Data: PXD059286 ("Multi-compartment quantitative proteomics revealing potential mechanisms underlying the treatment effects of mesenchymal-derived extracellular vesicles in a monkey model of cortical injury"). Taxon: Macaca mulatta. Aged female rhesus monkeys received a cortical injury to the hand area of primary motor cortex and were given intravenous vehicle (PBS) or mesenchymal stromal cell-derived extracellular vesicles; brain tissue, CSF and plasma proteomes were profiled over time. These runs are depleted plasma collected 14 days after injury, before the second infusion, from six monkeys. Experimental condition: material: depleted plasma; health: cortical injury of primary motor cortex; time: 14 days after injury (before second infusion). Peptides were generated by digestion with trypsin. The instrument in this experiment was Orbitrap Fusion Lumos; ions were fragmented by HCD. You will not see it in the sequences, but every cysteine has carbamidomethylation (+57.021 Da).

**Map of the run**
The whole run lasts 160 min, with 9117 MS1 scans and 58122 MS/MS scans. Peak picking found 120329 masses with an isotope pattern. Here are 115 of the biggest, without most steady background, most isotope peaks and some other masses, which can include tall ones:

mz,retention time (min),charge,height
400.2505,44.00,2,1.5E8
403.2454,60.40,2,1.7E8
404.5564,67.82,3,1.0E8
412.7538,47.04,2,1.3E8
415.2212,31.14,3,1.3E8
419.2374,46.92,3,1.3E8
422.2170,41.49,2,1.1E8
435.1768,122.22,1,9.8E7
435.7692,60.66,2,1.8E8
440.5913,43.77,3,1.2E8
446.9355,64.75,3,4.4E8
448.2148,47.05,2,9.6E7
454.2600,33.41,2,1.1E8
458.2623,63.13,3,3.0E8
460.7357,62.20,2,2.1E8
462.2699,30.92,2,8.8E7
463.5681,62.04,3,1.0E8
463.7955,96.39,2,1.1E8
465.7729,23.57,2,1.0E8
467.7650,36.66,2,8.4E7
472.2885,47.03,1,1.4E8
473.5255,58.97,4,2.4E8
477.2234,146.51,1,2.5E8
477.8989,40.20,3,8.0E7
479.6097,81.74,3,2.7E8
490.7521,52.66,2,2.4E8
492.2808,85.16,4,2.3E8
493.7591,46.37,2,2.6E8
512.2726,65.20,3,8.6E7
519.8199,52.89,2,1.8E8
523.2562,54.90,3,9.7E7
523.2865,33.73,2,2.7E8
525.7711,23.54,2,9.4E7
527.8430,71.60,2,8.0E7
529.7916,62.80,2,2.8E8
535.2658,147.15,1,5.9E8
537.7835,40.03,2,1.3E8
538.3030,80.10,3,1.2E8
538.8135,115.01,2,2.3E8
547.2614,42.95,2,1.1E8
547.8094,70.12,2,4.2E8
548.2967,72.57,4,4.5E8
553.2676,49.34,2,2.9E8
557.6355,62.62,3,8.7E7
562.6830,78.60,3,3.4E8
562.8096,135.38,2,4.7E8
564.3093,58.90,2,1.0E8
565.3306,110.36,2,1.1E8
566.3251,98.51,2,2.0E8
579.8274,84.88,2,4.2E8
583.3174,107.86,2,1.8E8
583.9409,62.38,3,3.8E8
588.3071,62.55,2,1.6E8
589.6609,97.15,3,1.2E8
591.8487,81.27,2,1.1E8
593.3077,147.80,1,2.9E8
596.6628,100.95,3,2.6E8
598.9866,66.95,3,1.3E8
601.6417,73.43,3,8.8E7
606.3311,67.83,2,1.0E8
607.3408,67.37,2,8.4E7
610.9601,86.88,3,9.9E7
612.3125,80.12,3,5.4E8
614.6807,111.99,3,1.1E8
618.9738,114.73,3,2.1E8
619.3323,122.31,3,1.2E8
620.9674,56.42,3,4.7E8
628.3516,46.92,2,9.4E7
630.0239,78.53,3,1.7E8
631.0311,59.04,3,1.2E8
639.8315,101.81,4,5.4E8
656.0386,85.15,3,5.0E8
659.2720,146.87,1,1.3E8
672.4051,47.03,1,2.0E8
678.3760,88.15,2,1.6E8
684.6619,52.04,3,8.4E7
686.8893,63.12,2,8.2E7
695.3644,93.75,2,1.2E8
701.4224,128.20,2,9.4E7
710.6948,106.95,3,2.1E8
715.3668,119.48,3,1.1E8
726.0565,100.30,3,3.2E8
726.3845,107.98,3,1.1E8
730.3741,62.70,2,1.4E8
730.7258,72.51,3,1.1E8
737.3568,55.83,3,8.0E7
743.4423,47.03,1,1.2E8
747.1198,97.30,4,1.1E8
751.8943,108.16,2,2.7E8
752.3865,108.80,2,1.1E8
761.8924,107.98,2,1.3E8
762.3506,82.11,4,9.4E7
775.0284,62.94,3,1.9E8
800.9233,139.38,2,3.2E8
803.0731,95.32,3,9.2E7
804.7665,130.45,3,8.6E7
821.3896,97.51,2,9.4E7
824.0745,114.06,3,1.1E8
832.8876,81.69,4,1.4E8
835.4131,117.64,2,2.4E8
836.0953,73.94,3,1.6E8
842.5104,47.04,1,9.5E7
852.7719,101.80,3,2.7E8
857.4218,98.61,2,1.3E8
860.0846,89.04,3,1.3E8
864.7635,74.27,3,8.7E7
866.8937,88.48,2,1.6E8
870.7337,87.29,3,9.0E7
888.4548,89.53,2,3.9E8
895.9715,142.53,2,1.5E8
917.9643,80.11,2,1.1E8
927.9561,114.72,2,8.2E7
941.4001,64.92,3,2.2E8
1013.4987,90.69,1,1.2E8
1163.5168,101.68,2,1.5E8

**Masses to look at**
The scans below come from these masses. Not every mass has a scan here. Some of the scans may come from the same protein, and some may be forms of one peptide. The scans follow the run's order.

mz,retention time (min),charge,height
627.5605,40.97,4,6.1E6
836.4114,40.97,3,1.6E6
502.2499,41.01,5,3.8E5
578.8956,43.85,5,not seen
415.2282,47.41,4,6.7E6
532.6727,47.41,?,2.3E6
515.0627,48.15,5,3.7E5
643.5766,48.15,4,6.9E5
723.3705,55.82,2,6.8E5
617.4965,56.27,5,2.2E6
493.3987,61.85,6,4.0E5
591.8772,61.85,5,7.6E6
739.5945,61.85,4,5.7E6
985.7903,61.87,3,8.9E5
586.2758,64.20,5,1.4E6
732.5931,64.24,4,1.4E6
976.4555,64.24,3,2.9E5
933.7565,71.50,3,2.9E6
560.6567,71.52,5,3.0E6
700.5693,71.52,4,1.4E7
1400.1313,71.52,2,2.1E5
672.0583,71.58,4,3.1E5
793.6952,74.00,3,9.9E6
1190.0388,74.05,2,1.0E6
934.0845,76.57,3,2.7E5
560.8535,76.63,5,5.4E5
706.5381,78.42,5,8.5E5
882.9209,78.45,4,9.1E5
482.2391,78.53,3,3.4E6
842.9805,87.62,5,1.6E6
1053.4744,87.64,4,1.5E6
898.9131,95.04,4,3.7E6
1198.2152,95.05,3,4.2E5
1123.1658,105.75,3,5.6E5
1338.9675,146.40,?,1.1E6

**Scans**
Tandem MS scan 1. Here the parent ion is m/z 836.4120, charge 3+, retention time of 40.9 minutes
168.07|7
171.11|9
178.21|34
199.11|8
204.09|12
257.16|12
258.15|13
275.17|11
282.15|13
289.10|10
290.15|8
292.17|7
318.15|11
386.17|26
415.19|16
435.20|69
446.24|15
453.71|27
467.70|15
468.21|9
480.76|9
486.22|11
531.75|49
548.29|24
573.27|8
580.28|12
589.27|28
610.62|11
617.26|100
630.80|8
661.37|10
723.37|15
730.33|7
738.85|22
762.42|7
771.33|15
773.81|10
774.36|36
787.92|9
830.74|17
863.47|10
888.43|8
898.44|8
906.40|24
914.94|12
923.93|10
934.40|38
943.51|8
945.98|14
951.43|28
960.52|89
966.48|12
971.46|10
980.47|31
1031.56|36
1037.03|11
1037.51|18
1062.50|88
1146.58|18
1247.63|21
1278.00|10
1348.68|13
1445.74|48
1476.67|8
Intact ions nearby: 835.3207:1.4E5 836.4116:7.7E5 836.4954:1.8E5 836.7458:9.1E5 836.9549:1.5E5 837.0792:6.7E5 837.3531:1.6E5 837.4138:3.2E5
Peaks accounted for: 275.17 -> y2, 435.20 -> y3, 548.29 -> y4, 661.37 -> y5, 762.42 -> y6, 863.47 -> y7, 960.52 -> y8, 480.76 -> y8++, 1031.56 -> y9, 1146.58 -> y10, 1247.63 -> y11, 1348.68 -> y12, 1445.74 -> y13, 723.37 -> y13++, 945.98 -> y17++, 617.26 -> b4, 771.33 -> b6, 386.17 -> b6++, 934.40 -> b7, 467.70 -> b7++, 1062.50 -> b8, 531.75 -> b8++, 580.28 -> b9++, 630.80 -> b10++, 1476.67 -> b12, 738.85 -> b12++, 774.36 -> b13++, 923.93 -> b16++, 980.47 -> b17++, 1037.03 -> b18++, 257.16 -> y2-H2O, 258.15 -> y2-NH3, 730.33 -> b12-NH3++, 914.94 -> b16-H2O++, 971.46 -> b17-H2O++, 589.27 -> a4, 906.40 -> a7, 830.74 -> precursor-NH3+++, 171.11 -> int(PT-CO), 199.11 -> int(PT), 289.10 -> int(CQ), 292.17 -> int(YK), 318.15 -> int(PGY), 415.19 -> int(PTTD), 446.24 -> int(PGYK), 486.22 -> int(PTTDA)
Leading candidate: YRCHPGYKPTTDAPTTLICQK (secure)

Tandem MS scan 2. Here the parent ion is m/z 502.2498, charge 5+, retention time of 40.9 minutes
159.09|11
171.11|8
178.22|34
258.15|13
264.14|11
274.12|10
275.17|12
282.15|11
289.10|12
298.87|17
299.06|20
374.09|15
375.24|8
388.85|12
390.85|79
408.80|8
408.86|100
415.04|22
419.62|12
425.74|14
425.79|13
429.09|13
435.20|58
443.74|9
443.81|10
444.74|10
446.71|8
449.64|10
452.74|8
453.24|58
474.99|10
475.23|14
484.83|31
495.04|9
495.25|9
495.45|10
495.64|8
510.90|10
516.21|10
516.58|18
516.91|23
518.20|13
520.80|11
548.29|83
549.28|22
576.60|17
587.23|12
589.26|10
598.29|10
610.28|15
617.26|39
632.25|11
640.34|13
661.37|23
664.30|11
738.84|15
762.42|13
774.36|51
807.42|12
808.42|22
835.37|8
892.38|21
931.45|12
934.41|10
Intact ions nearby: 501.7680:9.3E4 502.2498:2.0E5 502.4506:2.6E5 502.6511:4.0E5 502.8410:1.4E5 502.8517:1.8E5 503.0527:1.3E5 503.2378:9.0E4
Same neutral mass as scan 1, at another charge and at about the same time. Recurring here: scan 1's b4, b12++, b13++, y2, y3, y4, y5 and y6.
Peaks accounted for: 275.17 -> y2, 435.20 -> y3, 548.29 -> y4, 661.37 -> y5, 762.42 -> y6, 617.26 -> b4, 738.84 -> b12++, 774.36 -> b13++, 516.58 -> b13+++, 258.15 -> y2-NH3, 516.91 -> b13+++ isotope
Leading candidate: YRCHPGYKPTTDAPTTLICQK (probable)

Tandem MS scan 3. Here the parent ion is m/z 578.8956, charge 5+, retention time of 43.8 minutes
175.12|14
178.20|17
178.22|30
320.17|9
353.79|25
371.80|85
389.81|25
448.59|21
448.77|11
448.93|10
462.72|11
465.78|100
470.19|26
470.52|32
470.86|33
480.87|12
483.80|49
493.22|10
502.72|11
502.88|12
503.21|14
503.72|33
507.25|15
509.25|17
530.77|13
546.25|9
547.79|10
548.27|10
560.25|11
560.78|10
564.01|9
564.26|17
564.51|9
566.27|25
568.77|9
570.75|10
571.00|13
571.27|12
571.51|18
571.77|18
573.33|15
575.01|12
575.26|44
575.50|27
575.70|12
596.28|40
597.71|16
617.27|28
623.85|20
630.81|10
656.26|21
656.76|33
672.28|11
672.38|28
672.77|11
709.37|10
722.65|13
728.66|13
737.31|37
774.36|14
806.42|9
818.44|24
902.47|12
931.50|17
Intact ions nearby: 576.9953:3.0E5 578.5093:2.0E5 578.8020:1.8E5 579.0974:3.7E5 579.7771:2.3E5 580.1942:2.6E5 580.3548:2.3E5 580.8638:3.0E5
Relative to scan 1, this peptide measures about 383.23 Da heavier. The peaks in common include that scan's b4, b10++ and b13++. Moved by the same mass, divided by the ion's charge: scan 1's y3 to 818.44 (y6 here), y4 to 931.50 (y7 here), y8++ to 672.38 (y11++ here).
Peaks accounted for: 175.12 -> y1, 818.44 -> y6, 931.50 -> y7, 573.33 -> y9++, 623.85 -> y10++, 672.38 -> y11++, 448.59 -> y11+++, 320.17 -> b2, 617.27 -> b4, 630.81 -> b10++, 774.36 -> b13++, 571.27 -> b9-H2O++, 571.77 -> b9-NH3++
Leading candidate: YRCHPGYKPTTDAPTTLICQKNLR (probable)

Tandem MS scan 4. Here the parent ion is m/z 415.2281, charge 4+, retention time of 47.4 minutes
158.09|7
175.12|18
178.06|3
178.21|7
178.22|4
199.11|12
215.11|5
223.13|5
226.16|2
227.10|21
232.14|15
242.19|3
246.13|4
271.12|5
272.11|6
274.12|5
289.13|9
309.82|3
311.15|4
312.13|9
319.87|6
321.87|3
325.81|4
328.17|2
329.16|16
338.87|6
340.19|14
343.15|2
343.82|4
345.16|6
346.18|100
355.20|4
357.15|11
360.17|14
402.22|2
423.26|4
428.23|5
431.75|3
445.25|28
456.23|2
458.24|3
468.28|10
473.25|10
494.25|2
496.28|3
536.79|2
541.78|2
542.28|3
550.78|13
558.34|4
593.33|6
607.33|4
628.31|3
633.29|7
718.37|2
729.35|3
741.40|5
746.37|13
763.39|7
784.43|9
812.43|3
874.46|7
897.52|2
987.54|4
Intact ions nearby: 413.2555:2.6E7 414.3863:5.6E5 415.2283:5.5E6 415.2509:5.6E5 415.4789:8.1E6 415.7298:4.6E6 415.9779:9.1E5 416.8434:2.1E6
Peaks accounted for: 175.12 -> y1, 232.14 -> y2, 346.18 -> y3, 445.25 -> y4, 223.13 -> y4++, 558.34 -> y5, 784.43 -> y7, 593.33 -> y10++, 289.13 -> b2, 360.17 -> b3, 473.25 -> b4, 633.29 -> b5, 746.37 -> b6, 874.46 -> b7, 550.78 -> b9++, 607.33 -> b10++, 158.09 -> y1-NH3, 215.11 -> y2-NH3, 328.17 -> y3-H2O, 329.16 -> y3-NH3, 428.23 -> y4-NH3, 271.12 -> b2-H2O, 272.11 -> b2-NH3, 343.15 -> b3-NH3, 456.23 -> b4-NH3, 729.35 -> b6-NH3, 541.78 -> b9-H2O++, 718.37 -> a6, 199.11 -> int(PE-CO), 226.16 -> int(KP), 227.10 -> int(PE), 242.19 -> int(LK), 246.13 -> int(LC-CO), 274.12 -> int(LC), 340.19 -> int(PEL), 345.16 -> int(ALC), 355.20 -> int(KPE), 402.22 -> int(CLK), 458.24 -> int(ALCL), 468.28 -> int(LKPE), 542.28 -> b9-H2O++ isotope
Leading candidate: CKALCLKPELVNGR (uncertain); CKALCLKPEIVNGR (uncertain)

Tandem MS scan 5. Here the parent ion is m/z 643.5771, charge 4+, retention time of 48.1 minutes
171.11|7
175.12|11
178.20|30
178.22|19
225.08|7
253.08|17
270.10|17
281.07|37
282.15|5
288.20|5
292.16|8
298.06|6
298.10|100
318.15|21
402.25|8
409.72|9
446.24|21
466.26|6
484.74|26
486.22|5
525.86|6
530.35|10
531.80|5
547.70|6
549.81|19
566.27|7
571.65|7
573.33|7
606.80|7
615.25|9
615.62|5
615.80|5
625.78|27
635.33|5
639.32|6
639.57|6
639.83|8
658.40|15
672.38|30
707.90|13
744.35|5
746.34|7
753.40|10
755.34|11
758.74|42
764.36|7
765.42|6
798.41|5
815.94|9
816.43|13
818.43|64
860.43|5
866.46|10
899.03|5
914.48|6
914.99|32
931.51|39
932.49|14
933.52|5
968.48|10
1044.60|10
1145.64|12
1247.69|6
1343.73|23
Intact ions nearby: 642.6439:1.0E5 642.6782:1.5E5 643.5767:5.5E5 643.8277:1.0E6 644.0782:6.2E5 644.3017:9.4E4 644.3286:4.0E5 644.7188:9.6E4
Against scan 3, this peptide measures about 319.16 Da lighter. Recurring here: scan 3's y1, y6, y7, y9++ and y11++. Shifted by that mass: that scan's b4 to 298.10 (b2 here).
Peaks accounted for: 175.12 -> y1, 288.20 -> y2, 402.25 -> y3, 530.35 -> y4, 658.40 -> y5, 818.43 -> y6, 409.72 -> y6++, 931.51 -> y7, 466.26 -> y7++, 1044.60 -> y8, 1145.64 -> y9, 573.33 -> y9++, 1343.73 -> y11, 672.38 -> y11++, 707.90 -> y12++, 765.42 -> y13++, 815.94 -> y14++, 866.46 -> y15++, 914.99 -> y16++, 758.74 -> y20+++, 298.10 -> b2, 764.36 -> b14++, 914.48 -> y7-NH3, 755.34 -> b14-H2O++, 270.10 -> a2, 639.32 -> precursor-NH3++++, 292.16 -> int(YK), 318.15 -> int(PGY), 446.24 -> int(PGYK), 486.22 -> int(PTTDA), 639.57 -> precursor-NH3++++ isotope, 639.83 -> precursor-NH3++++ 2nd isotope, 816.43 -> y14++ isotope
Leading candidate: CHPGYKPTTDAPTTLICQKNLR (secure)

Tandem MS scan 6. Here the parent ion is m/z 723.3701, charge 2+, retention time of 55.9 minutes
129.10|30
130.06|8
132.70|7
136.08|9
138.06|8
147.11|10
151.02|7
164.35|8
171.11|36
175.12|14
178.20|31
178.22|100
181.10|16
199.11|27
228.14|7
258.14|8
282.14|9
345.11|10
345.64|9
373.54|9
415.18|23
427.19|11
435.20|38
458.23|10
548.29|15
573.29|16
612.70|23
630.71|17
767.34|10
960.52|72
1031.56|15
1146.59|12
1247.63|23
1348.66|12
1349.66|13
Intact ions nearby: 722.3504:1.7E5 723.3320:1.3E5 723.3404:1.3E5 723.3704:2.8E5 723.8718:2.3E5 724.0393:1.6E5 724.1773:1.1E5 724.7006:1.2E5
Compared with scan 1, this peptide measures about 1061.49 Da lighter. Shared peaks include that scan's y3, y4, y8, y9, y10 and y11. Moved by the same mass: that scan's b12 to 415.18 (b4 here).
Peaks accounted for: 147.11 -> y1, 435.20 -> y3, 548.29 -> y4, 960.52 -> y8, 1031.56 -> y9, 1146.59 -> y10, 1247.63 -> y11, 199.11 -> b2, 415.18 -> b4, 129.10 -> y1-H2O, 258.14 -> y2-NH3, 181.10 -> b2-H2O, 282.14 -> b3-H2O, 171.11 -> a2
Leading candidate: PTTDAPTTLICQK (secure)

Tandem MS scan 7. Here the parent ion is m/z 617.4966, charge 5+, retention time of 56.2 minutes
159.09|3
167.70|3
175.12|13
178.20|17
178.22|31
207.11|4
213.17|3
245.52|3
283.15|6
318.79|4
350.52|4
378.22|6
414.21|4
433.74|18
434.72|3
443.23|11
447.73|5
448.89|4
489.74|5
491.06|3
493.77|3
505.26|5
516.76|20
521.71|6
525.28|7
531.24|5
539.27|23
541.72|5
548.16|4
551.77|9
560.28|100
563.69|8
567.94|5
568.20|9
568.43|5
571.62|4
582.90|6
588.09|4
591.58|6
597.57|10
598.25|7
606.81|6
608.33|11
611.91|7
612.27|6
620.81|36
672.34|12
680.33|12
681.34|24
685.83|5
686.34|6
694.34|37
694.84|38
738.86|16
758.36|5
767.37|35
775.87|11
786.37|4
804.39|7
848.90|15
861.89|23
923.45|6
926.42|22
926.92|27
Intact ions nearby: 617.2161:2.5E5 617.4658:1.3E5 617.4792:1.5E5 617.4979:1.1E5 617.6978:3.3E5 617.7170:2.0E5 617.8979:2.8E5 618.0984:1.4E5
Peaks accounted for: 175.12 -> y1, 443.23 -> y7++, 516.76 -> y8++, 560.28 -> y9++, 681.34 -> y11++, 738.86 -> y12++, 767.37 -> y13++, 848.90 -> y14++, 489.74 -> b8++, 539.27 -> b9++, 620.81 -> b10++, 414.21 -> b10+++, 694.34 -> b11++, 775.87 -> b12++, 804.39 -> b13++, 861.89 -> b14++, 926.42 -> b15++, 434.72 -> y7-NH3++, 551.77 -> y9-NH3++, 672.34 -> y11-H2O++, 758.36 -> y13-H2O++, 685.83 -> b11-NH3++, 686.34 -> b11-NH3++ isotope, 694.84 -> b11++ isotope, 926.92 -> b15++ isotope
Leading candidate: KNRPANHCVYFYGDEISFSCHGIRR (secure)

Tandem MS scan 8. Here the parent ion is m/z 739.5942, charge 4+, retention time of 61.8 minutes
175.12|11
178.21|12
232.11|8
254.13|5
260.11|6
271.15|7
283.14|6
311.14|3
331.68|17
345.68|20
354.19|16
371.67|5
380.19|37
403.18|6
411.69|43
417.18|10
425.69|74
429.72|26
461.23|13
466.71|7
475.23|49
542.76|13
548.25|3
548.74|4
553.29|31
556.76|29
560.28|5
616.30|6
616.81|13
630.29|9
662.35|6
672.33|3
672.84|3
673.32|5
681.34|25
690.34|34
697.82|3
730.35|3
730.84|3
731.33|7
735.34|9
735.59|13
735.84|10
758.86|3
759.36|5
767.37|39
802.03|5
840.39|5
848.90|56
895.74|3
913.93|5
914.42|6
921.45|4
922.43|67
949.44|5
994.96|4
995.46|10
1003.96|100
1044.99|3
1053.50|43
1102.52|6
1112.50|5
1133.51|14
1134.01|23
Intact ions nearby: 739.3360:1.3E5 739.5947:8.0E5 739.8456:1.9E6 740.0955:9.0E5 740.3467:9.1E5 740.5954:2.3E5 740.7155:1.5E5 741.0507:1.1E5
Compared with scan 7, this peptide measures about 128.10 Da lighter. The peaks in common include that scan's y1, y9++, y11++, y13++ and y14++. Shifted by that mass, divided by the ion's charge: that scan's b8++ to 425.69 (b7++ here), b9++ to 475.23 (b8++ here), b10++ to 556.76 (b9++ here), b11++ to 630.29 (b10++ here).
Peaks accounted for: 175.12 -> y1, 560.28 -> y9++, 681.34 -> y11++, 767.37 -> y13++, 848.90 -> y14++, 922.43 -> y15++, 1003.96 -> y16++, 1053.50 -> y17++, 1133.51 -> y18++, 895.74 -> y22+++, 271.15 -> b2, 553.29 -> b5, 690.34 -> b6, 345.68 -> b6++, 425.69 -> b7++, 949.44 -> b8, 475.23 -> b8++, 1112.50 -> b9, 556.76 -> b9++, 630.29 -> b10++, 1102.52 -> y9-NH3, 758.86 -> y13-NH3++, 840.39 -> y14-NH3++, 994.96 -> y16-H2O++, 995.46 -> y16-NH3++, 1044.99 -> y17-NH3++, 254.13 -> b2-NH3, 672.33 -> b6-H2O, 673.32 -> b6-NH3, 417.18 -> b7-NH3++, 466.71 -> b8-NH3++, 548.25 -> b9-NH3++, 731.33 -> b12-H2O++, 662.35 -> a6, 921.45 -> a8, 735.34 -> precursor-NH3++++, 232.11 -> int(CV-CO), 260.11 -> int(CV), 283.14 -> int(YF-CO), 311.14 -> int(YF), 735.59 -> precursor-NH3++++ isotope, 735.84 -> precursor-NH3++++ 2nd isotope, 759.36 -> y13-NH3++ isotope, 1134.01 -> y18++ isotope
Leading candidate: NRPANHCVYFYGDEISFSCHGIRR (secure)

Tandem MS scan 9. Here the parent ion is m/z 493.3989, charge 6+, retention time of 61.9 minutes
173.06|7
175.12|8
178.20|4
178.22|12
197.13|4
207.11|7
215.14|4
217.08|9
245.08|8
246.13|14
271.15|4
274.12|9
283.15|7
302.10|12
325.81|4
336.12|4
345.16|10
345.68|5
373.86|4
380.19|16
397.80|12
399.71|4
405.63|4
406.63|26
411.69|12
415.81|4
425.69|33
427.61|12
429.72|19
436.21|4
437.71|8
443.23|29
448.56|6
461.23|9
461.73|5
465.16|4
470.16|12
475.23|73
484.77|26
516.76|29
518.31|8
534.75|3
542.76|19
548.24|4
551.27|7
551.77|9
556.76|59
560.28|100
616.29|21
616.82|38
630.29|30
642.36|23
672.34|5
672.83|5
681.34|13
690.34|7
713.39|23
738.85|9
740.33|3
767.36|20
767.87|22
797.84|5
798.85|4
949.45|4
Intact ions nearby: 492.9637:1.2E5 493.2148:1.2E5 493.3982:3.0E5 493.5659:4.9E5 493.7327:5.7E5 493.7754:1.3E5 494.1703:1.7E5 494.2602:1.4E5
The same neutral mass as scan 8, at another charge and at about the same time. Recurring here: scan 8's b8, b8++, b9++, b10++, y1, y9++, y11++ and y13++.
Peaks accounted for: 175.12 -> y1, 399.71 -> y6++, 443.23 -> y7++, 516.76 -> y8++, 560.28 -> y9++, 373.86 -> y9+++, 616.82 -> y10++, 681.34 -> y11++, 738.85 -> y12++, 767.36 -> y13++, 271.15 -> b2, 690.34 -> b6, 345.68 -> b6++, 425.69 -> b7++, 949.45 -> b8, 475.23 -> b8++, 556.76 -> b9++, 630.29 -> b10++, 740.33 -> b12++, 551.27 -> y9-H2O++, 551.77 -> y9-NH3++, 672.83 -> y11-NH3++, 548.24 -> b9-NH3++, 173.06 -> int(GD), 217.08 -> int(DE-CO), 245.08 -> int(DE), 302.10 -> int(GDE), 336.12 -> int(YGD), 465.16 -> int(YGDE), 767.87 -> y13++ isotope
Leading candidate: NRPANHCVYFYGDEISFSCHGIRR (secure)

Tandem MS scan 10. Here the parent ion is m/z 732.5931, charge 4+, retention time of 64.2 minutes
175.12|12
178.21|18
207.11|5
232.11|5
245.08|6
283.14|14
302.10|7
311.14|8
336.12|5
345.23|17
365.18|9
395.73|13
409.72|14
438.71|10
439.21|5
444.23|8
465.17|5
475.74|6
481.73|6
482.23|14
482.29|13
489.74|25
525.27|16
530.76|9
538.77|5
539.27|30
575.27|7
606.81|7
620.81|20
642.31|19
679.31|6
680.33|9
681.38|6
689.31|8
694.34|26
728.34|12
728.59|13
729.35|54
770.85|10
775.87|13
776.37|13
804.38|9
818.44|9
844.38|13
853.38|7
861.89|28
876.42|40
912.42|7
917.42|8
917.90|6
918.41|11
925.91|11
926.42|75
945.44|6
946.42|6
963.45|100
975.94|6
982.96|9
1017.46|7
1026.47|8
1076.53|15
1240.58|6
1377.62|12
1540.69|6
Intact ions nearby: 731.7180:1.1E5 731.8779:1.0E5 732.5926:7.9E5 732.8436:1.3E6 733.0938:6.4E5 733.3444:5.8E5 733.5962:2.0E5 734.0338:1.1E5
Compared with scan 7, this peptide measures about 156.10 Da lighter. Recurring here: that scan's b9++, b10++, b11++, b12++, b13++, b14++, b15++ and y1. Moved by the same mass, divided by the ion's charge: scan 7's y7++ to 365.18 (y6++ here), y8++ to 438.71 (y7++ here), y9++ to 482.23 (y8++ here), y13++ to 689.31 (y12++ here), y14++ to 770.85 (y13++ here).
Peaks accounted for: 175.12 -> y1, 345.23 -> y3, 482.29 -> y4, 642.31 -> y5, 729.35 -> y6, 365.18 -> y6++, 876.42 -> y7, 438.71 -> y7++, 963.45 -> y8, 482.23 -> y8++, 1076.53 -> y9, 538.77 -> y9++, 1377.62 -> y12, 689.31 -> y12++, 1540.69 -> y13, 770.85 -> y13++, 844.38 -> y14++, 925.91 -> y15++, 681.38 -> b6, 818.44 -> b7, 409.72 -> b7++, 489.74 -> b8++, 539.27 -> b9++, 620.81 -> b10++, 694.34 -> b11++, 775.87 -> b12++, 804.38 -> b13++, 861.89 -> b14++, 926.42 -> b15++, 982.96 -> b16++, 1026.47 -> b17++, 945.44 -> y8-H2O, 946.42 -> y8-NH3, 530.76 -> b9-NH3++, 853.38 -> b14-NH3++, 917.90 -> b15-NH3++, 1017.46 -> b17-H2O++, 728.34 -> precursor-NH3++++, 245.08 -> int(DE), 283.14 -> int(YF-CO), 302.10 -> int(GDE), 311.14 -> int(YF), 336.12 -> int(YGD), 465.17 -> int(YGDE), 728.59 -> precursor-NH3++++ isotope, 776.37 -> b12++ isotope, 918.41 -> b15-NH3++ isotope
Leading candidate: KNRPANHCVYFYGDEISFSCHGIR (secure)

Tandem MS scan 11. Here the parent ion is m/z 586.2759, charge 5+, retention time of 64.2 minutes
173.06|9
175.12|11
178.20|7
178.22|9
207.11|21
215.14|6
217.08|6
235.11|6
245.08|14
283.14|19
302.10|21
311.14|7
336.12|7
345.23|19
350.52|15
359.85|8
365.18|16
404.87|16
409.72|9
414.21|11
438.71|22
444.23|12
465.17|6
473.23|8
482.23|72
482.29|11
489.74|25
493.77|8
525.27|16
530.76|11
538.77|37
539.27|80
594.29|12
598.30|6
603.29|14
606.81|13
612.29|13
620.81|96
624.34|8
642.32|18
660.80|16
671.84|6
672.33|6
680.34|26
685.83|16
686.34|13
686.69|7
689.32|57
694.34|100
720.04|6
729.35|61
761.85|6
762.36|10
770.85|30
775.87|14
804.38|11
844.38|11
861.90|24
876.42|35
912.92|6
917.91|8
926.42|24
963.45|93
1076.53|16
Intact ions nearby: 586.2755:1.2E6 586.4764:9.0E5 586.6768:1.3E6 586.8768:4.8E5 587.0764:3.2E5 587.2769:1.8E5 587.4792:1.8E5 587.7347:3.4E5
Same neutral mass as scan 10, at another charge and at about the same time. The peaks in common include that scan's y7++, y8, y8++, y9, y9++, y12++, y13++ and y14++.
Peaks accounted for: 175.12 -> y1, 345.23 -> y3, 482.29 -> y4, 642.32 -> y5, 729.35 -> y6, 365.18 -> y6++, 876.42 -> y7, 438.71 -> y7++, 963.45 -> y8, 482.23 -> y8++, 1076.53 -> y9, 538.77 -> y9++, 603.29 -> y10++, 660.80 -> y11++, 689.32 -> y12++, 770.85 -> y13++, 844.38 -> y14++, 409.72 -> b7++, 489.74 -> b8++, 539.27 -> b9++, 359.85 -> b9+++, 620.81 -> b10++, 414.21 -> b10+++, 694.34 -> b11++, 775.87 -> b12++, 804.38 -> b13++, 861.90 -> b14++, 926.42 -> b15++, 473.23 -> y8-H2O++, 594.29 -> y10-H2O++, 530.76 -> b9-NH3++, 612.29 -> b10-NH3++, 685.83 -> b11-NH3++, 917.91 -> b15-NH3++, 173.06 -> int(GD), 207.11 -> int(SF-CO), 217.08 -> int(DE-CO), 235.11 -> int(SF), 245.08 -> int(DE), 283.14 -> int(YF-CO), 302.10 -> int(GDE), 311.14 -> int(YF), 336.12 -> int(YGD), 465.17 -> int(YGDE)
Leading candidate: KNRPANHCVYFYGDEISFSCHGIR (secure)

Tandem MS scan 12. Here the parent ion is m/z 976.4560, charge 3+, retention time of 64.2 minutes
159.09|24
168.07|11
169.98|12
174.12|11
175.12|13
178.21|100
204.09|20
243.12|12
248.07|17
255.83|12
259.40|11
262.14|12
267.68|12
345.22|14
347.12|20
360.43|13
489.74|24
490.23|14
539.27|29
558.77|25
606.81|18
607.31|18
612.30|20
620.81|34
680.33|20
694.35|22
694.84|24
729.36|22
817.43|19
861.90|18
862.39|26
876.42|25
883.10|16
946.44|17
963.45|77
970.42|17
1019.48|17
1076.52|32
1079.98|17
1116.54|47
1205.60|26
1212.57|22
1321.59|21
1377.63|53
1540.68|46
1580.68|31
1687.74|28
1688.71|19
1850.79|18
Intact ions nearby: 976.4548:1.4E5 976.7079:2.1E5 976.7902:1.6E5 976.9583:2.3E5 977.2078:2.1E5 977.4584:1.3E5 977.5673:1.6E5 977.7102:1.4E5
Same neutral mass as scan 10, at another charge and at about the same time. The peaks in common include that scan's y1, y3, y6, y7, y8, y9, y12 and y13.
Peaks accounted for: 175.12 -> y1, 345.22 -> y3, 729.36 -> y6, 876.42 -> y7, 963.45 -> y8, 1076.52 -> y9, 1377.63 -> y12, 1540.68 -> y13, 1687.74 -> y14, 489.74 -> b8++, 539.27 -> b9++, 620.81 -> b10++, 694.35 -> b11++, 861.90 -> b14++, 612.30 -> b10-NH3++, 248.07 -> int(SC)
Leading candidate: KNRPANHCVYFYGDEISFSCHGIR (secure)

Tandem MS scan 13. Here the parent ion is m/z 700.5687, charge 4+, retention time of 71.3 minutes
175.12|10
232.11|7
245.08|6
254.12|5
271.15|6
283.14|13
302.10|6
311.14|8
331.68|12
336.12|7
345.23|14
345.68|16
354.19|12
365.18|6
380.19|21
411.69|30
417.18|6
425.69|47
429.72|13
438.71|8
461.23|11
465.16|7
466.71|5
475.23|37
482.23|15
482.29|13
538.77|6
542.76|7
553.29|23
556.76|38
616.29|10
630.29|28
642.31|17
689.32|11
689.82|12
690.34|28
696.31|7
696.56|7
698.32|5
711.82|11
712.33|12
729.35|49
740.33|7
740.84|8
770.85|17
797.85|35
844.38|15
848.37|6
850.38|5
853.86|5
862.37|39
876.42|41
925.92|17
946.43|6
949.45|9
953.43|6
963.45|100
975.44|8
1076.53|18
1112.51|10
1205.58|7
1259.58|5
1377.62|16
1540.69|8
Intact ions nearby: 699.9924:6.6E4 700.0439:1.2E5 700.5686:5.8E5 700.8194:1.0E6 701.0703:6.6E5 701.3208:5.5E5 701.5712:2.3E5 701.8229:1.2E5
Relative to scan 11, the neutral mass is about 128.10 Da lighter. The peaks in common include that scan's y7++, y8, y8++, y9, y9++, y12++, y13++ and y14++. Shifted by that mass, divided by the ion's charge: that scan's b7++ to 345.68 (b6++ here), b8++ to 425.69 (b7++ here), b9++ to 475.23 (b8++ here), b10++ to 556.76 (b9++ here), b11++ to 630.29 (b10++ here).
Peaks accounted for: 175.12 -> y1, 345.23 -> y3, 482.29 -> y4, 642.31 -> y5, 729.35 -> y6, 365.18 -> y6++, 876.42 -> y7, 438.71 -> y7++, 963.45 -> y8, 482.23 -> y8++, 1076.53 -> y9, 538.77 -> y9++, 1205.58 -> y10, 1377.62 -> y12, 689.32 -> y12++, 1540.69 -> y13, 770.85 -> y13++, 844.38 -> y14++, 925.92 -> y15++, 975.44 -> y16++, 271.15 -> b2, 553.29 -> b5, 690.34 -> b6, 345.68 -> b6++, 850.38 -> b7, 425.69 -> b7++, 949.45 -> b8, 475.23 -> b8++, 1112.51 -> b9, 556.76 -> b9++, 1259.58 -> b10, 630.29 -> b10++, 711.82 -> b11++, 740.33 -> b12++, 797.85 -> b13++, 862.37 -> b14++, 712.33 -> y6-NH3, 254.12 -> b2-NH3, 417.18 -> b7-NH3++, 466.71 -> b8-NH3++, 853.86 -> b14-NH3++, 953.43 -> b16-H2O++, 696.31 -> precursor-NH3++++, 245.08 -> int(DE), 283.14 -> int(YF-CO), 302.10 -> int(GDE), 311.14 -> int(YF), 336.12 -> int(YGD), 465.16 -> int(YGDE), 689.82 -> y12++ isotope, 696.56 -> precursor-NH3++++ isotope, 740.84 -> b12++ isotope
Leading candidate: NRPANHCVYFYGDEISFSCHGIR (secure)

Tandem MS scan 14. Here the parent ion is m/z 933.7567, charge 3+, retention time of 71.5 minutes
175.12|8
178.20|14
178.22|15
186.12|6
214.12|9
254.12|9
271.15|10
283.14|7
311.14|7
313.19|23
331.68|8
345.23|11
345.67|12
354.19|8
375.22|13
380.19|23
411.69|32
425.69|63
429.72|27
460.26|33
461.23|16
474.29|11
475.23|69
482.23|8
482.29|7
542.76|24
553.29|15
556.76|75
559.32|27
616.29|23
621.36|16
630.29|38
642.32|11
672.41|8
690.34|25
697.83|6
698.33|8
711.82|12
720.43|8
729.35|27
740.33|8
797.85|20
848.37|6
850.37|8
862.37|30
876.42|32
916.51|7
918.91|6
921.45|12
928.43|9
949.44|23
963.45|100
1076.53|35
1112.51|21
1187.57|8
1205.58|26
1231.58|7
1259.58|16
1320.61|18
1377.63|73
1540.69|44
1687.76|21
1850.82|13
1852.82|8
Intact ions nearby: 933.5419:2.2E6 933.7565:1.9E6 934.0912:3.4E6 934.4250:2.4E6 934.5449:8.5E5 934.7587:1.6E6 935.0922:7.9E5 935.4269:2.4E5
Same neutral mass as scan 13, in a different charge state and at about the same time. Recurring here: scan 13's y6, y7, y8, y8++, y9, y10, y12 and y13.
Peaks accounted for: 175.12 -> y1, 345.23 -> y3, 482.29 -> y4, 642.32 -> y5, 729.35 -> y6, 876.42 -> y7, 963.45 -> y8, 482.23 -> y8++, 1076.53 -> y9, 1205.58 -> y10, 1320.61 -> y11, 1377.63 -> y12, 1540.69 -> y13, 1687.76 -> y14, 1850.82 -> y15, 271.15 -> b2, 553.29 -> b5, 690.34 -> b6, 345.67 -> b6++, 850.37 -> b7, 425.69 -> b7++, 949.44 -> b8, 475.23 -> b8++, 1112.51 -> b9, 556.76 -> b9++, 1259.58 -> b10, 630.29 -> b10++, 711.82 -> b11++, 740.33 -> b12++, 797.85 -> b13++, 862.37 -> b14++, 918.91 -> b15++, 1187.57 -> y10-H2O, 254.12 -> b2-NH3, 921.45 -> a8, 1231.58 -> a10, 283.14 -> int(YF-CO), 311.14 -> int(YF)
Leading candidate: NRPANHCVYFYGDEISFSCHGIR (secure)

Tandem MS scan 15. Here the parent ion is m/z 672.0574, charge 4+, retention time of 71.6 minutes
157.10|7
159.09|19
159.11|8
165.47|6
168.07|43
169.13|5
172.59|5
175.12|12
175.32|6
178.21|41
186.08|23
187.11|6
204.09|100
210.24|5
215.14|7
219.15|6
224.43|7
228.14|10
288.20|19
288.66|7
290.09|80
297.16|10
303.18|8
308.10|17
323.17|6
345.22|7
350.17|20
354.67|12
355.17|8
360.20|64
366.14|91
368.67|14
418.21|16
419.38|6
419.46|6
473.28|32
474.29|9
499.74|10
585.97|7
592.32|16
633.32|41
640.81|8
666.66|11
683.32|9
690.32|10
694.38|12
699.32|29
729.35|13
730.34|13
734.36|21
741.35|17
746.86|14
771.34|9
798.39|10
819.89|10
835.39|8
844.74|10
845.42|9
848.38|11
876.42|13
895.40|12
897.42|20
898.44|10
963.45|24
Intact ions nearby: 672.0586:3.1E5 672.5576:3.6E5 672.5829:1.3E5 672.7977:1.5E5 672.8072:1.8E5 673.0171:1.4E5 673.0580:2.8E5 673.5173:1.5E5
Compared with scan 13, this peptide measures about 114.05 Da lighter. The peaks in common include scan 13's y1, y3, y6, y7 and y8. Shifted by that mass, divided by the ion's charge: scan 13's b6++ to 288.66 (b5++ here), b7++ to 368.67 (b6++ here), b8 to 835.39 (b7 here), b8++ to 418.21 (b7++ here), b9++ to 499.74 (b8++ here).
Peaks accounted for: 175.12 -> y1, 288.20 -> y2, 345.22 -> y3, 729.35 -> y6, 876.42 -> y7, 963.45 -> y8, 288.66 -> b5++, 368.67 -> b6++, 835.39 -> b7, 418.21 -> b7++, 499.74 -> b8++, 683.32 -> b11++
Leading candidate: RPANHCVYFYGDEISFSCHGIR (probable)

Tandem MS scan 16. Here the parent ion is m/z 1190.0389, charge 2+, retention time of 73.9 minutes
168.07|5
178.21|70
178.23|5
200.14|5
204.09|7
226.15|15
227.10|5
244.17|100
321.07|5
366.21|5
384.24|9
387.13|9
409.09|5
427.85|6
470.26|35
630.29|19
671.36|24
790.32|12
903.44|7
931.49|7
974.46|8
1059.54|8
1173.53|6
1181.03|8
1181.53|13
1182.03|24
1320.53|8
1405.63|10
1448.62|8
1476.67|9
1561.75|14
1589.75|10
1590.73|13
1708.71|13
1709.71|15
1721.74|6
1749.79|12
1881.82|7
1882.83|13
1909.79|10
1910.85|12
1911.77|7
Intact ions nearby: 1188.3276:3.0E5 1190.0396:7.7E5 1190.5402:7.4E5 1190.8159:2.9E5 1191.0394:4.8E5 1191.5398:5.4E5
Peaks accounted for: 244.17 -> y2, 470.26 -> y4, 630.29 -> y5, 790.32 -> y6, 974.46 -> y8, 1320.53 -> y11, 1448.62 -> y12, 1708.71 -> y14, 384.24 -> b3, 671.36 -> b5, 931.49 -> b7, 1059.54 -> b8, 1405.63 -> b11, 1476.67 -> b12, 1589.75 -> b13, 1749.79 -> b14, 1909.79 -> b15, 226.15 -> y2-H2O, 200.14 -> a2, 1881.82 -> a15, 1181.03 -> precursor-H2O++, 1181.53 -> precursor-NH3++, 227.10 -> int(PE), 321.07 -> int(CC), 387.13 -> int(CPE), 1182.03 -> precursor-NH3++ isotope, 1709.71 -> y14 isotope, 1882.83 -> a15 isotope
Leading candidate: NLRWTPYQGCEALCCPEPK (secure)

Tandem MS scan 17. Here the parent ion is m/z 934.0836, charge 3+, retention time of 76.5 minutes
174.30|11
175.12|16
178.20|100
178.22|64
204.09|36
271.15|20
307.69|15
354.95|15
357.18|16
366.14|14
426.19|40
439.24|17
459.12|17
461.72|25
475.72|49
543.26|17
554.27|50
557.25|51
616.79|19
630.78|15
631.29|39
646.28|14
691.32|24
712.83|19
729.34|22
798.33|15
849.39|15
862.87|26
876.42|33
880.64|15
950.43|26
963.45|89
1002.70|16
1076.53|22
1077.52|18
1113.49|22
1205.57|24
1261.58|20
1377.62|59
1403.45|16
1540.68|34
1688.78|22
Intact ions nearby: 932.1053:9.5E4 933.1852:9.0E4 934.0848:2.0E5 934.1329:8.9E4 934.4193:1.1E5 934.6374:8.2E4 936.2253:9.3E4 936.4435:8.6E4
Relative to scan 14, the neutral mass is about 0.98 Da heavier. Recurring here: scan 14's y1, y6, y7, y8, y9, y10, y12 and y13. Moved by the same mass, divided by the ion's charge: scan 14's b5 to 554.27, b6 to 691.32, b7++ to 426.19, b8 to 950.43, b8++ to 475.72.
Peaks accounted for: 175.12 -> y1, 729.34 -> y6, 876.42 -> y7, 963.45 -> y8, 1076.53 -> y9, 1205.57 -> y10, 1377.62 -> y12, 1540.68 -> y13, 271.15 -> b2, 439.24 -> b4, 554.27 -> b5, 691.32 -> b6, 426.19 -> b7++, 950.43 -> b8, 475.72 -> b8++, 1113.49 -> b9, 557.25 -> b9++, 630.78 -> b10++, 798.33 -> b13++, 862.87 -> b14++
Leading candidate: NRPAN[+0.9840]HCVYFYGDEISFSCHGIR (secure)

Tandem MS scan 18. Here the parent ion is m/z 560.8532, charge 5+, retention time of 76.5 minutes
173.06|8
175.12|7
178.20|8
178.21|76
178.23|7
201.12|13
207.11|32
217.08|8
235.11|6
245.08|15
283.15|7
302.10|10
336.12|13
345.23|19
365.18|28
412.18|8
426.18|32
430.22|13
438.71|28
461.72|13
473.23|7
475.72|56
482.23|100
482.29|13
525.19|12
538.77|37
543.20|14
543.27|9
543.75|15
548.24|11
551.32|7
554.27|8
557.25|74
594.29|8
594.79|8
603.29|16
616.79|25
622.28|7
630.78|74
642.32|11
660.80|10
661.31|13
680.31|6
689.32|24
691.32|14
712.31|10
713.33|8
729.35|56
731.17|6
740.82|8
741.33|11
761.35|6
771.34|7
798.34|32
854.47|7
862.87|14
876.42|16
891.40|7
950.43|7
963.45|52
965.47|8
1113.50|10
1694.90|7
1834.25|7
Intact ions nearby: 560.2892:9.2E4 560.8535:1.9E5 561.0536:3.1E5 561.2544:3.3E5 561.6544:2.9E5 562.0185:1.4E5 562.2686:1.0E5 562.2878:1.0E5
Same neutral mass as scan 17, in a different charge state and at about the same time. A modification may sit on another residue here, which would move the fragments between the two sites. Recurring here: scan 17's b9++, b10++, b13++, b14++, y1, y6, y7 and y8.
Peaks accounted for: 175.12 -> y1, 345.23 -> y3, 482.29 -> y4, 642.32 -> y5, 729.35 -> y6, 365.18 -> y6++, 876.42 -> y7, 438.71 -> y7++, 963.45 -> y8, 482.23 -> y8++, 538.77 -> y9++, 603.29 -> y10++, 660.80 -> y11++, 689.32 -> y12++, 554.27 -> b5, 691.32 -> b6, 426.18 -> b7++, 950.43 -> b8, 475.72 -> b8++, 1113.50 -> b9, 557.25 -> b9++, 630.78 -> b10++, 712.31 -> b11++, 740.82 -> b12++, 798.34 -> b13++, 862.87 -> b14++, 473.23 -> y8-H2O++, 594.29 -> y10-H2O++, 680.31 -> y12-H2O++, 548.24 -> b9-H2O++, 622.28 -> b10-NH3++, 173.06 -> int(GD), 201.12 -> int(IS), 207.11 -> int(SF-CO), 217.08 -> int(DE-CO), 235.11 -> int(SF), 245.08 -> int(DE), 302.10 -> int(GDE), 336.12 -> int(YGD), 594.79 -> y10-H2O++ isotope, 661.31 -> y11++ isotope
Leading candidate: N[+0.9840]RPANHCVYFYGDEISFSCHGIR (favoured); NRPAN[+0.9840]HCVYFYGDEISFSCHGIR (outside chance)

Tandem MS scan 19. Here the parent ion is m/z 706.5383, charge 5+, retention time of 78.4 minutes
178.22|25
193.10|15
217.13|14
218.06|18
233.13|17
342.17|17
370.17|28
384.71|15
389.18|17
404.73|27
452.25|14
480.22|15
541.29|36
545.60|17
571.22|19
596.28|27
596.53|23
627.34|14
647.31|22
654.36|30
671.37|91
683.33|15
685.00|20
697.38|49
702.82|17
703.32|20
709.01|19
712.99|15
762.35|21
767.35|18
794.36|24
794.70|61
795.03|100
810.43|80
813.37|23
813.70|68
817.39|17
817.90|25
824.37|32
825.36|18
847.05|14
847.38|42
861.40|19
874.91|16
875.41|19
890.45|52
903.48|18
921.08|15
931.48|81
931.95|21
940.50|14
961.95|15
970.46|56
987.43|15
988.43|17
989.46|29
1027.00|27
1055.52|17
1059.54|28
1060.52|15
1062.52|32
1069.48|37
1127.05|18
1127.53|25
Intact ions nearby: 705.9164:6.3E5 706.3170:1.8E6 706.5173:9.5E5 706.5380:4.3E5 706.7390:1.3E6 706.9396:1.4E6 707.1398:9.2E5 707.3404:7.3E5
Relative to scan 16, the neutral mass is about 1149.59 Da heavier. The peaks in common include that scan's b5, b7 and b8.
Peaks accounted for: 541.29 -> y4, 654.36 -> y5, 940.50 -> y8, 1055.52 -> y9, 697.38 -> y12++, 810.43 -> y14++, 890.45 -> y15++, 970.46 -> y16++, 647.31 -> y16+++, 1027.00 -> y17++, 685.00 -> y17+++, 1062.52 -> y18++, 1127.05 -> y19++, 921.08 -> y23+++, 671.37 -> b5, 384.71 -> b6++, 931.48 -> b7, 1059.54 -> b8, 703.32 -> b11++, 875.41 -> b14++, 961.95 -> y16-NH3++, 903.48 -> a7, 218.06 -> int(GC), 389.18 -> int(PYQ)
Leading candidate: NLRWTPYQGCEALCCPEPKLDSAQITQHR (secure)

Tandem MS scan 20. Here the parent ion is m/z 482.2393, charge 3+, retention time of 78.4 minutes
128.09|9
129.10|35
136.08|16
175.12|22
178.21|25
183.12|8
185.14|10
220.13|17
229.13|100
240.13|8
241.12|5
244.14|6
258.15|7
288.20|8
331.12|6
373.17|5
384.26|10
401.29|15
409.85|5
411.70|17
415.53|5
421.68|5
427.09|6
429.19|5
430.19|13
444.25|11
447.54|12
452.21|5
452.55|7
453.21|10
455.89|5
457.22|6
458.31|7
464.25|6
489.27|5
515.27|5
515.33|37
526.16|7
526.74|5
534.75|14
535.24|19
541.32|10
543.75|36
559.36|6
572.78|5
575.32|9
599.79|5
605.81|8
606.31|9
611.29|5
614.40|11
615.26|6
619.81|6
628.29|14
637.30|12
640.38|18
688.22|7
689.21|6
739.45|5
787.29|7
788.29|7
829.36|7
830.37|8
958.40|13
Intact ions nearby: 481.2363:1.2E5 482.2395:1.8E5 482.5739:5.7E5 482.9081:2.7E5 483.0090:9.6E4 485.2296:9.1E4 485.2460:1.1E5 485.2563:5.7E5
Peaks accounted for: 175.12 -> y1, 288.20 -> y2, 401.29 -> y3, 559.36 -> y5, 258.15 -> b2, 688.22 -> b5, 787.29 -> b6, 384.26 -> y3-NH3, 240.13 -> b2-H2O, 241.12 -> b2-NH3, 136.08 -> imm Y
Leading candidate: KEDVYVVGTILR + an iron(III) ion in place of three protons (+52.911 Da) (site open) (uncertain)

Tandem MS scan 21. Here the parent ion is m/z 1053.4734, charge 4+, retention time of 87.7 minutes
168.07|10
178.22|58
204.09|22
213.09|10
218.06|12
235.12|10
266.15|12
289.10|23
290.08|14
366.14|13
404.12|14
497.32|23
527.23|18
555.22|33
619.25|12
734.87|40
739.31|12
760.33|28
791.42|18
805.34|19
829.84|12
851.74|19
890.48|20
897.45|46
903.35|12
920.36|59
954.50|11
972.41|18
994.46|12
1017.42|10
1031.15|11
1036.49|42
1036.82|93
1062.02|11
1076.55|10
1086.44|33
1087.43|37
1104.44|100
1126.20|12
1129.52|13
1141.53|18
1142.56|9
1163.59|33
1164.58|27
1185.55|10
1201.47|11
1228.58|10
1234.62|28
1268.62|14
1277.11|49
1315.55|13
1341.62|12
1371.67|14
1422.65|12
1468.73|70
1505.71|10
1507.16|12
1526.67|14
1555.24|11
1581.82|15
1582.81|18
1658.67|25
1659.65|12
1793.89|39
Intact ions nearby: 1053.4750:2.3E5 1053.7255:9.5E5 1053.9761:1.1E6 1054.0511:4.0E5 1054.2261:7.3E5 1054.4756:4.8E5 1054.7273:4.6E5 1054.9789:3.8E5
Peaks accounted for: 497.32 -> y4, 890.48 -> y7, 1076.55 -> y8, 1163.59 -> y9, 1234.62 -> y10, 1371.67 -> y11, 1468.73 -> y12, 734.87 -> y12++, 1581.82 -> y13, 791.42 -> y13++, 1793.89 -> y15, 897.45 -> y15++, 1141.53 -> y19++, 1228.58 -> y21++, 1277.11 -> y22++, 851.74 -> y22+++, 1341.62 -> y23++, 1505.71 -> y26++, 1036.49 -> y27+++, 218.06 -> b2, 289.10 -> b3, 404.12 -> b4, 619.25 -> b6, 805.34 -> b7, 920.36 -> b8, 1017.42 -> b9, 1104.44 -> b10, 1201.47 -> b11, 1658.67 -> b15, 829.84 -> b15++, 1315.55 -> b24++, 1268.62 -> y22-NH3++, 1086.44 -> b10-H2O, 1087.43 -> b10-NH3, 213.09 -> int(DP), 235.12 -> int(PH), 266.15 -> int(PPA), 555.22 -> int(PPACE), 1036.82 -> y27+++ isotope, 1582.81 -> y13 isotope
Leading candidate: CGADSKWDPSPPACEPSSCTNLPDIPHASWETYPRPK (secure)

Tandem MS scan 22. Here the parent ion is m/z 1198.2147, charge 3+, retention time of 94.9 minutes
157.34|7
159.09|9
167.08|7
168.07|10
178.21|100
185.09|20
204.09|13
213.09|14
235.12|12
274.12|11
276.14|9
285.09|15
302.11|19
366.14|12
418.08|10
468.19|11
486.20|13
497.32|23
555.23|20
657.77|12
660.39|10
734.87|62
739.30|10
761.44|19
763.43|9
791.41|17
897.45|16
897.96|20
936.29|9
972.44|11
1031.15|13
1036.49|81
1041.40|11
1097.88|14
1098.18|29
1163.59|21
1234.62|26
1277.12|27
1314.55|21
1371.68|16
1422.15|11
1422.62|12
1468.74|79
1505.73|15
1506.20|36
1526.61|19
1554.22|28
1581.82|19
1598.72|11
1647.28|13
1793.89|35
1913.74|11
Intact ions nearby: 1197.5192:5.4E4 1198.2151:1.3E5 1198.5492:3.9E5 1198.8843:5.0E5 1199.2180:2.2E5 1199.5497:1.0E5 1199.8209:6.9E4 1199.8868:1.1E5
Compared with scan 21, this peptide measures about 618.24 Da lighter. Recurring here: scan 21's y11, y12, y12++, y13, y13++, y15, y15++ and y22++. Shifted by that mass: that scan's b8 to 302.11 (b2 here), b10 to 486.20 (b4 here).
Peaks accounted for: 497.32 -> y4, 660.39 -> y5, 761.44 -> y6, 1163.59 -> y9, 1234.62 -> y10, 1371.68 -> y11, 1468.74 -> y12, 734.87 -> y12++, 1581.82 -> y13, 791.41 -> y13++, 1793.89 -> y15, 897.45 -> y15++, 1277.12 -> y22++, 1554.22 -> y27++, 302.11 -> b2, 486.20 -> b4, 468.19 -> b4-H2O, 274.12 -> a2, 167.08 -> int(PS-H2O), 185.09 -> int(PS), 213.09 -> int(DP), 235.12 -> int(PH), 555.23 -> int(PPACE), 159.09 -> imm W, 897.96 -> y15++ isotope
Leading candidate: WDPSPPACEPSSCTNLPDIPHASWETYPRPK (probable)

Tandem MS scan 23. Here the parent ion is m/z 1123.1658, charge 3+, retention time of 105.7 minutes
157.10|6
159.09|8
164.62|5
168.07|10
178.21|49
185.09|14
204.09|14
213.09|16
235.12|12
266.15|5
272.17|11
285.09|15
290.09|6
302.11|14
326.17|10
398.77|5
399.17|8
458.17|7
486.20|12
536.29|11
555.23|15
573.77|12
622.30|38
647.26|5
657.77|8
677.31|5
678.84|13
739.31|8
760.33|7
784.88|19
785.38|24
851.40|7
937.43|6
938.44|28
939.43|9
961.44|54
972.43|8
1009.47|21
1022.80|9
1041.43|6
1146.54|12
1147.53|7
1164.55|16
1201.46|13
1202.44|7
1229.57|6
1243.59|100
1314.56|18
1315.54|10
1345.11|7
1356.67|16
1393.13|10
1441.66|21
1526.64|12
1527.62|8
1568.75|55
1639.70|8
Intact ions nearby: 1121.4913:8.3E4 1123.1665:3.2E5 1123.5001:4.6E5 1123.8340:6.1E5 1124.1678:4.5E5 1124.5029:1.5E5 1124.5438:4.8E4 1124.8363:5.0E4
Against scan 22, this peptide measures about 225.15 Da lighter. Shared peaks include scan 22's b2 and b4. Shifted by that mass: that scan's y4 to 272.17 (y2 here), y6 to 536.29 (y4 here), y9 to 938.44 (y7 here), y10 to 1009.47 (y8 here), y11 to 1146.54 (y9 here).
Peaks accounted for: 272.17 -> y2, 536.29 -> y4, 851.40 -> y6, 938.44 -> y7, 1009.47 -> y8, 1146.54 -> y9, 573.77 -> y9++, 1243.59 -> y10, 622.30 -> y10++, 1356.67 -> y11, 678.84 -> y11++, 1568.75 -> y13, 784.88 -> y13++, 1164.55 -> y20++, 1393.13 -> y24++, 1441.66 -> y25++, 1022.80 -> y27+++, 302.11 -> b2, 399.17 -> b3, 486.20 -> b4, 157.10 -> int(PS-CO), 185.09 -> int(PS), 213.09 -> int(DP), 235.12 -> int(PH), 266.15 -> int(PPA), 326.17 -> int(LPD), 458.17 -> int(PACE), 555.23 -> int(PPACE), 159.09 -> imm W, 785.38 -> y13++ isotope
Leading candidate: WDPSPPACEPSSCTNLPDIPHASWETYPR (secure)

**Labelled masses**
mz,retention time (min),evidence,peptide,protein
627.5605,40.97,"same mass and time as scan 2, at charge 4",YRCHPGYKPTTDAPTTLICQK,C4b-binding protein alpha chain (G7MEQ0)
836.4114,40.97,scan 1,YRCHPGYKPTTDAPTTLICQK,C4b-binding protein alpha chain (G7MEQ0)
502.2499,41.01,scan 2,YRCHPGYKPTTDAPTTLICQK,C4b-binding protein alpha chain (G7MEQ0)
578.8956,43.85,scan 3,YRCHPGYKPTTDAPTTLICQKNLR,C4b-binding protein alpha chain (G7MEQ0)
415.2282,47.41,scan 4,CKALCLKPELVNGR (I or L uncertain),C4b-binding protein alpha chain (G7MEQ0)
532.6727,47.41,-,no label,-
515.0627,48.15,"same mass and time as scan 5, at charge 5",CHPGYKPTTDAPTTLICQKNLR,C4b-binding protein alpha chain (G7MEQ0)
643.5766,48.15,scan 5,CHPGYKPTTDAPTTLICQKNLR,C4b-binding protein alpha chain (G7MEQ0)
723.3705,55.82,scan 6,PTTDAPTTLICQK,C4b-binding protein alpha chain (G7MEQ0)
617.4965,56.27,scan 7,KNRPANHCVYFYGDEISFSCHGIRR,C4b-binding protein alpha chain (G7MEQ0)
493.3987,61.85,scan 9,NRPANHCVYFYGDEISFSCHGIRR,C4b-binding protein alpha chain (G7MEQ0)
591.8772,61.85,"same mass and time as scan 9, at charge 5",NRPANHCVYFYGDEISFSCHGIRR,C4b-binding protein alpha chain (G7MEQ0)
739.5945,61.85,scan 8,NRPANHCVYFYGDEISFSCHGIRR,C4b-binding protein alpha chain (G7MEQ0)
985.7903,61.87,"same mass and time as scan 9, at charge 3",NRPANHCVYFYGDEISFSCHGIRR,C4b-binding protein alpha chain (G7MEQ0)
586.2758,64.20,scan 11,KNRPANHCVYFYGDEISFSCHGIR,C4b-binding protein alpha chain (G7MEQ0)
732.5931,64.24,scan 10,KNRPANHCVYFYGDEISFSCHGIR,C4b-binding protein alpha chain (G7MEQ0)
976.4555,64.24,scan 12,KNRPANHCVYFYGDEISFSCHGIR,C4b-binding protein alpha chain (G7MEQ0)
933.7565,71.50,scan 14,NRPANHCVYFYGDEISFSCHGIR,C4b-binding protein alpha chain (G7MEQ0)
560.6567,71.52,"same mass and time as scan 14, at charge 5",NRPANHCVYFYGDEISFSCHGIR,C4b-binding protein alpha chain (G7MEQ0)
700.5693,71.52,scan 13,NRPANHCVYFYGDEISFSCHGIR,C4b-binding protein alpha chain (G7MEQ0)
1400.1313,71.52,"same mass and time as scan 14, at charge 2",NRPANHCVYFYGDEISFSCHGIR,C4b-binding protein alpha chain (G7MEQ0)
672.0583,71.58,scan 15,RPANHCVYFYGDEISFSCHGIR,C4b-binding protein alpha chain (G7MEQ0)
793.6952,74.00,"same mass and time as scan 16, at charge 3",NLRWTPYQGCEALCCPEPK,C4b-binding protein alpha chain (G7MEQ0)
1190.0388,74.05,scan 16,NLRWTPYQGCEALCCPEPK,C4b-binding protein alpha chain (G7MEQ0)
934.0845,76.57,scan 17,NRPAN[+0.9840]HCVYFYGDEISFSCHGIR,C4b-binding protein alpha chain (G7MEQ0)
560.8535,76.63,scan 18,N[+0.9840]RPANHCVYFYGDEISFSCHGIR (site uncertain),C4b-binding protein alpha chain (G7MEQ0)
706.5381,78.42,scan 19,NLRWTPYQGCEALCCPEPKLDSAQITQHR,C4b-binding protein alpha chain (G7MEQ0)
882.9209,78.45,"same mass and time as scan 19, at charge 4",NLRWTPYQGCEALCCPEPKLDSAQITQHR,C4b-binding protein alpha chain (G7MEQ0)
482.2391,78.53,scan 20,"KEDVYVVGTILR, carrying an iron(III) ion in place of three protons (+52.911 Da) at an undetermined site (only a guess)","C4b-binding protein alpha chain (G7MEQ0), if the peptide is right"
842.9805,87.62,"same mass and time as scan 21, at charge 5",CGADSKWDPSPPACEPSSCTNLPDIPHASWETYPRPK,C4b-binding protein alpha chain (G7MEQ0)
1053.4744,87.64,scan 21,CGADSKWDPSPPACEPSSCTNLPDIPHASWETYPRPK,C4b-binding protein alpha chain (G7MEQ0)
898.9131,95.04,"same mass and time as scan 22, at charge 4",WDPSPPACEPSSCTNLPDIPHASWETYPRPK,C4b-binding protein alpha chain (G7MEQ0)
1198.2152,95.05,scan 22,WDPSPPACEPSSCTNLPDIPHASWETYPRPK,C4b-binding protein alpha chain (G7MEQ0)
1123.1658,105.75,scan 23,WDPSPPACEPSSCTNLPDIPHASWETYPR,C4b-binding protein alpha chain (G7MEQ0)
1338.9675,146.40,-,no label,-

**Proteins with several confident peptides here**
- Scans 1, 2, 3, 4, 5, 6, 7, 8, 9, 10, 11, 12, 13, 14, 15, 16, 17, 18, 19, 21, 22 and 23: 15 peptides of C4b-binding protein alpha chain (EGK_01711, G7MEQ0). These scans cover residues 354-390, 403-477 and 553-566 of its 670 residues. Scan 20 may belong here too.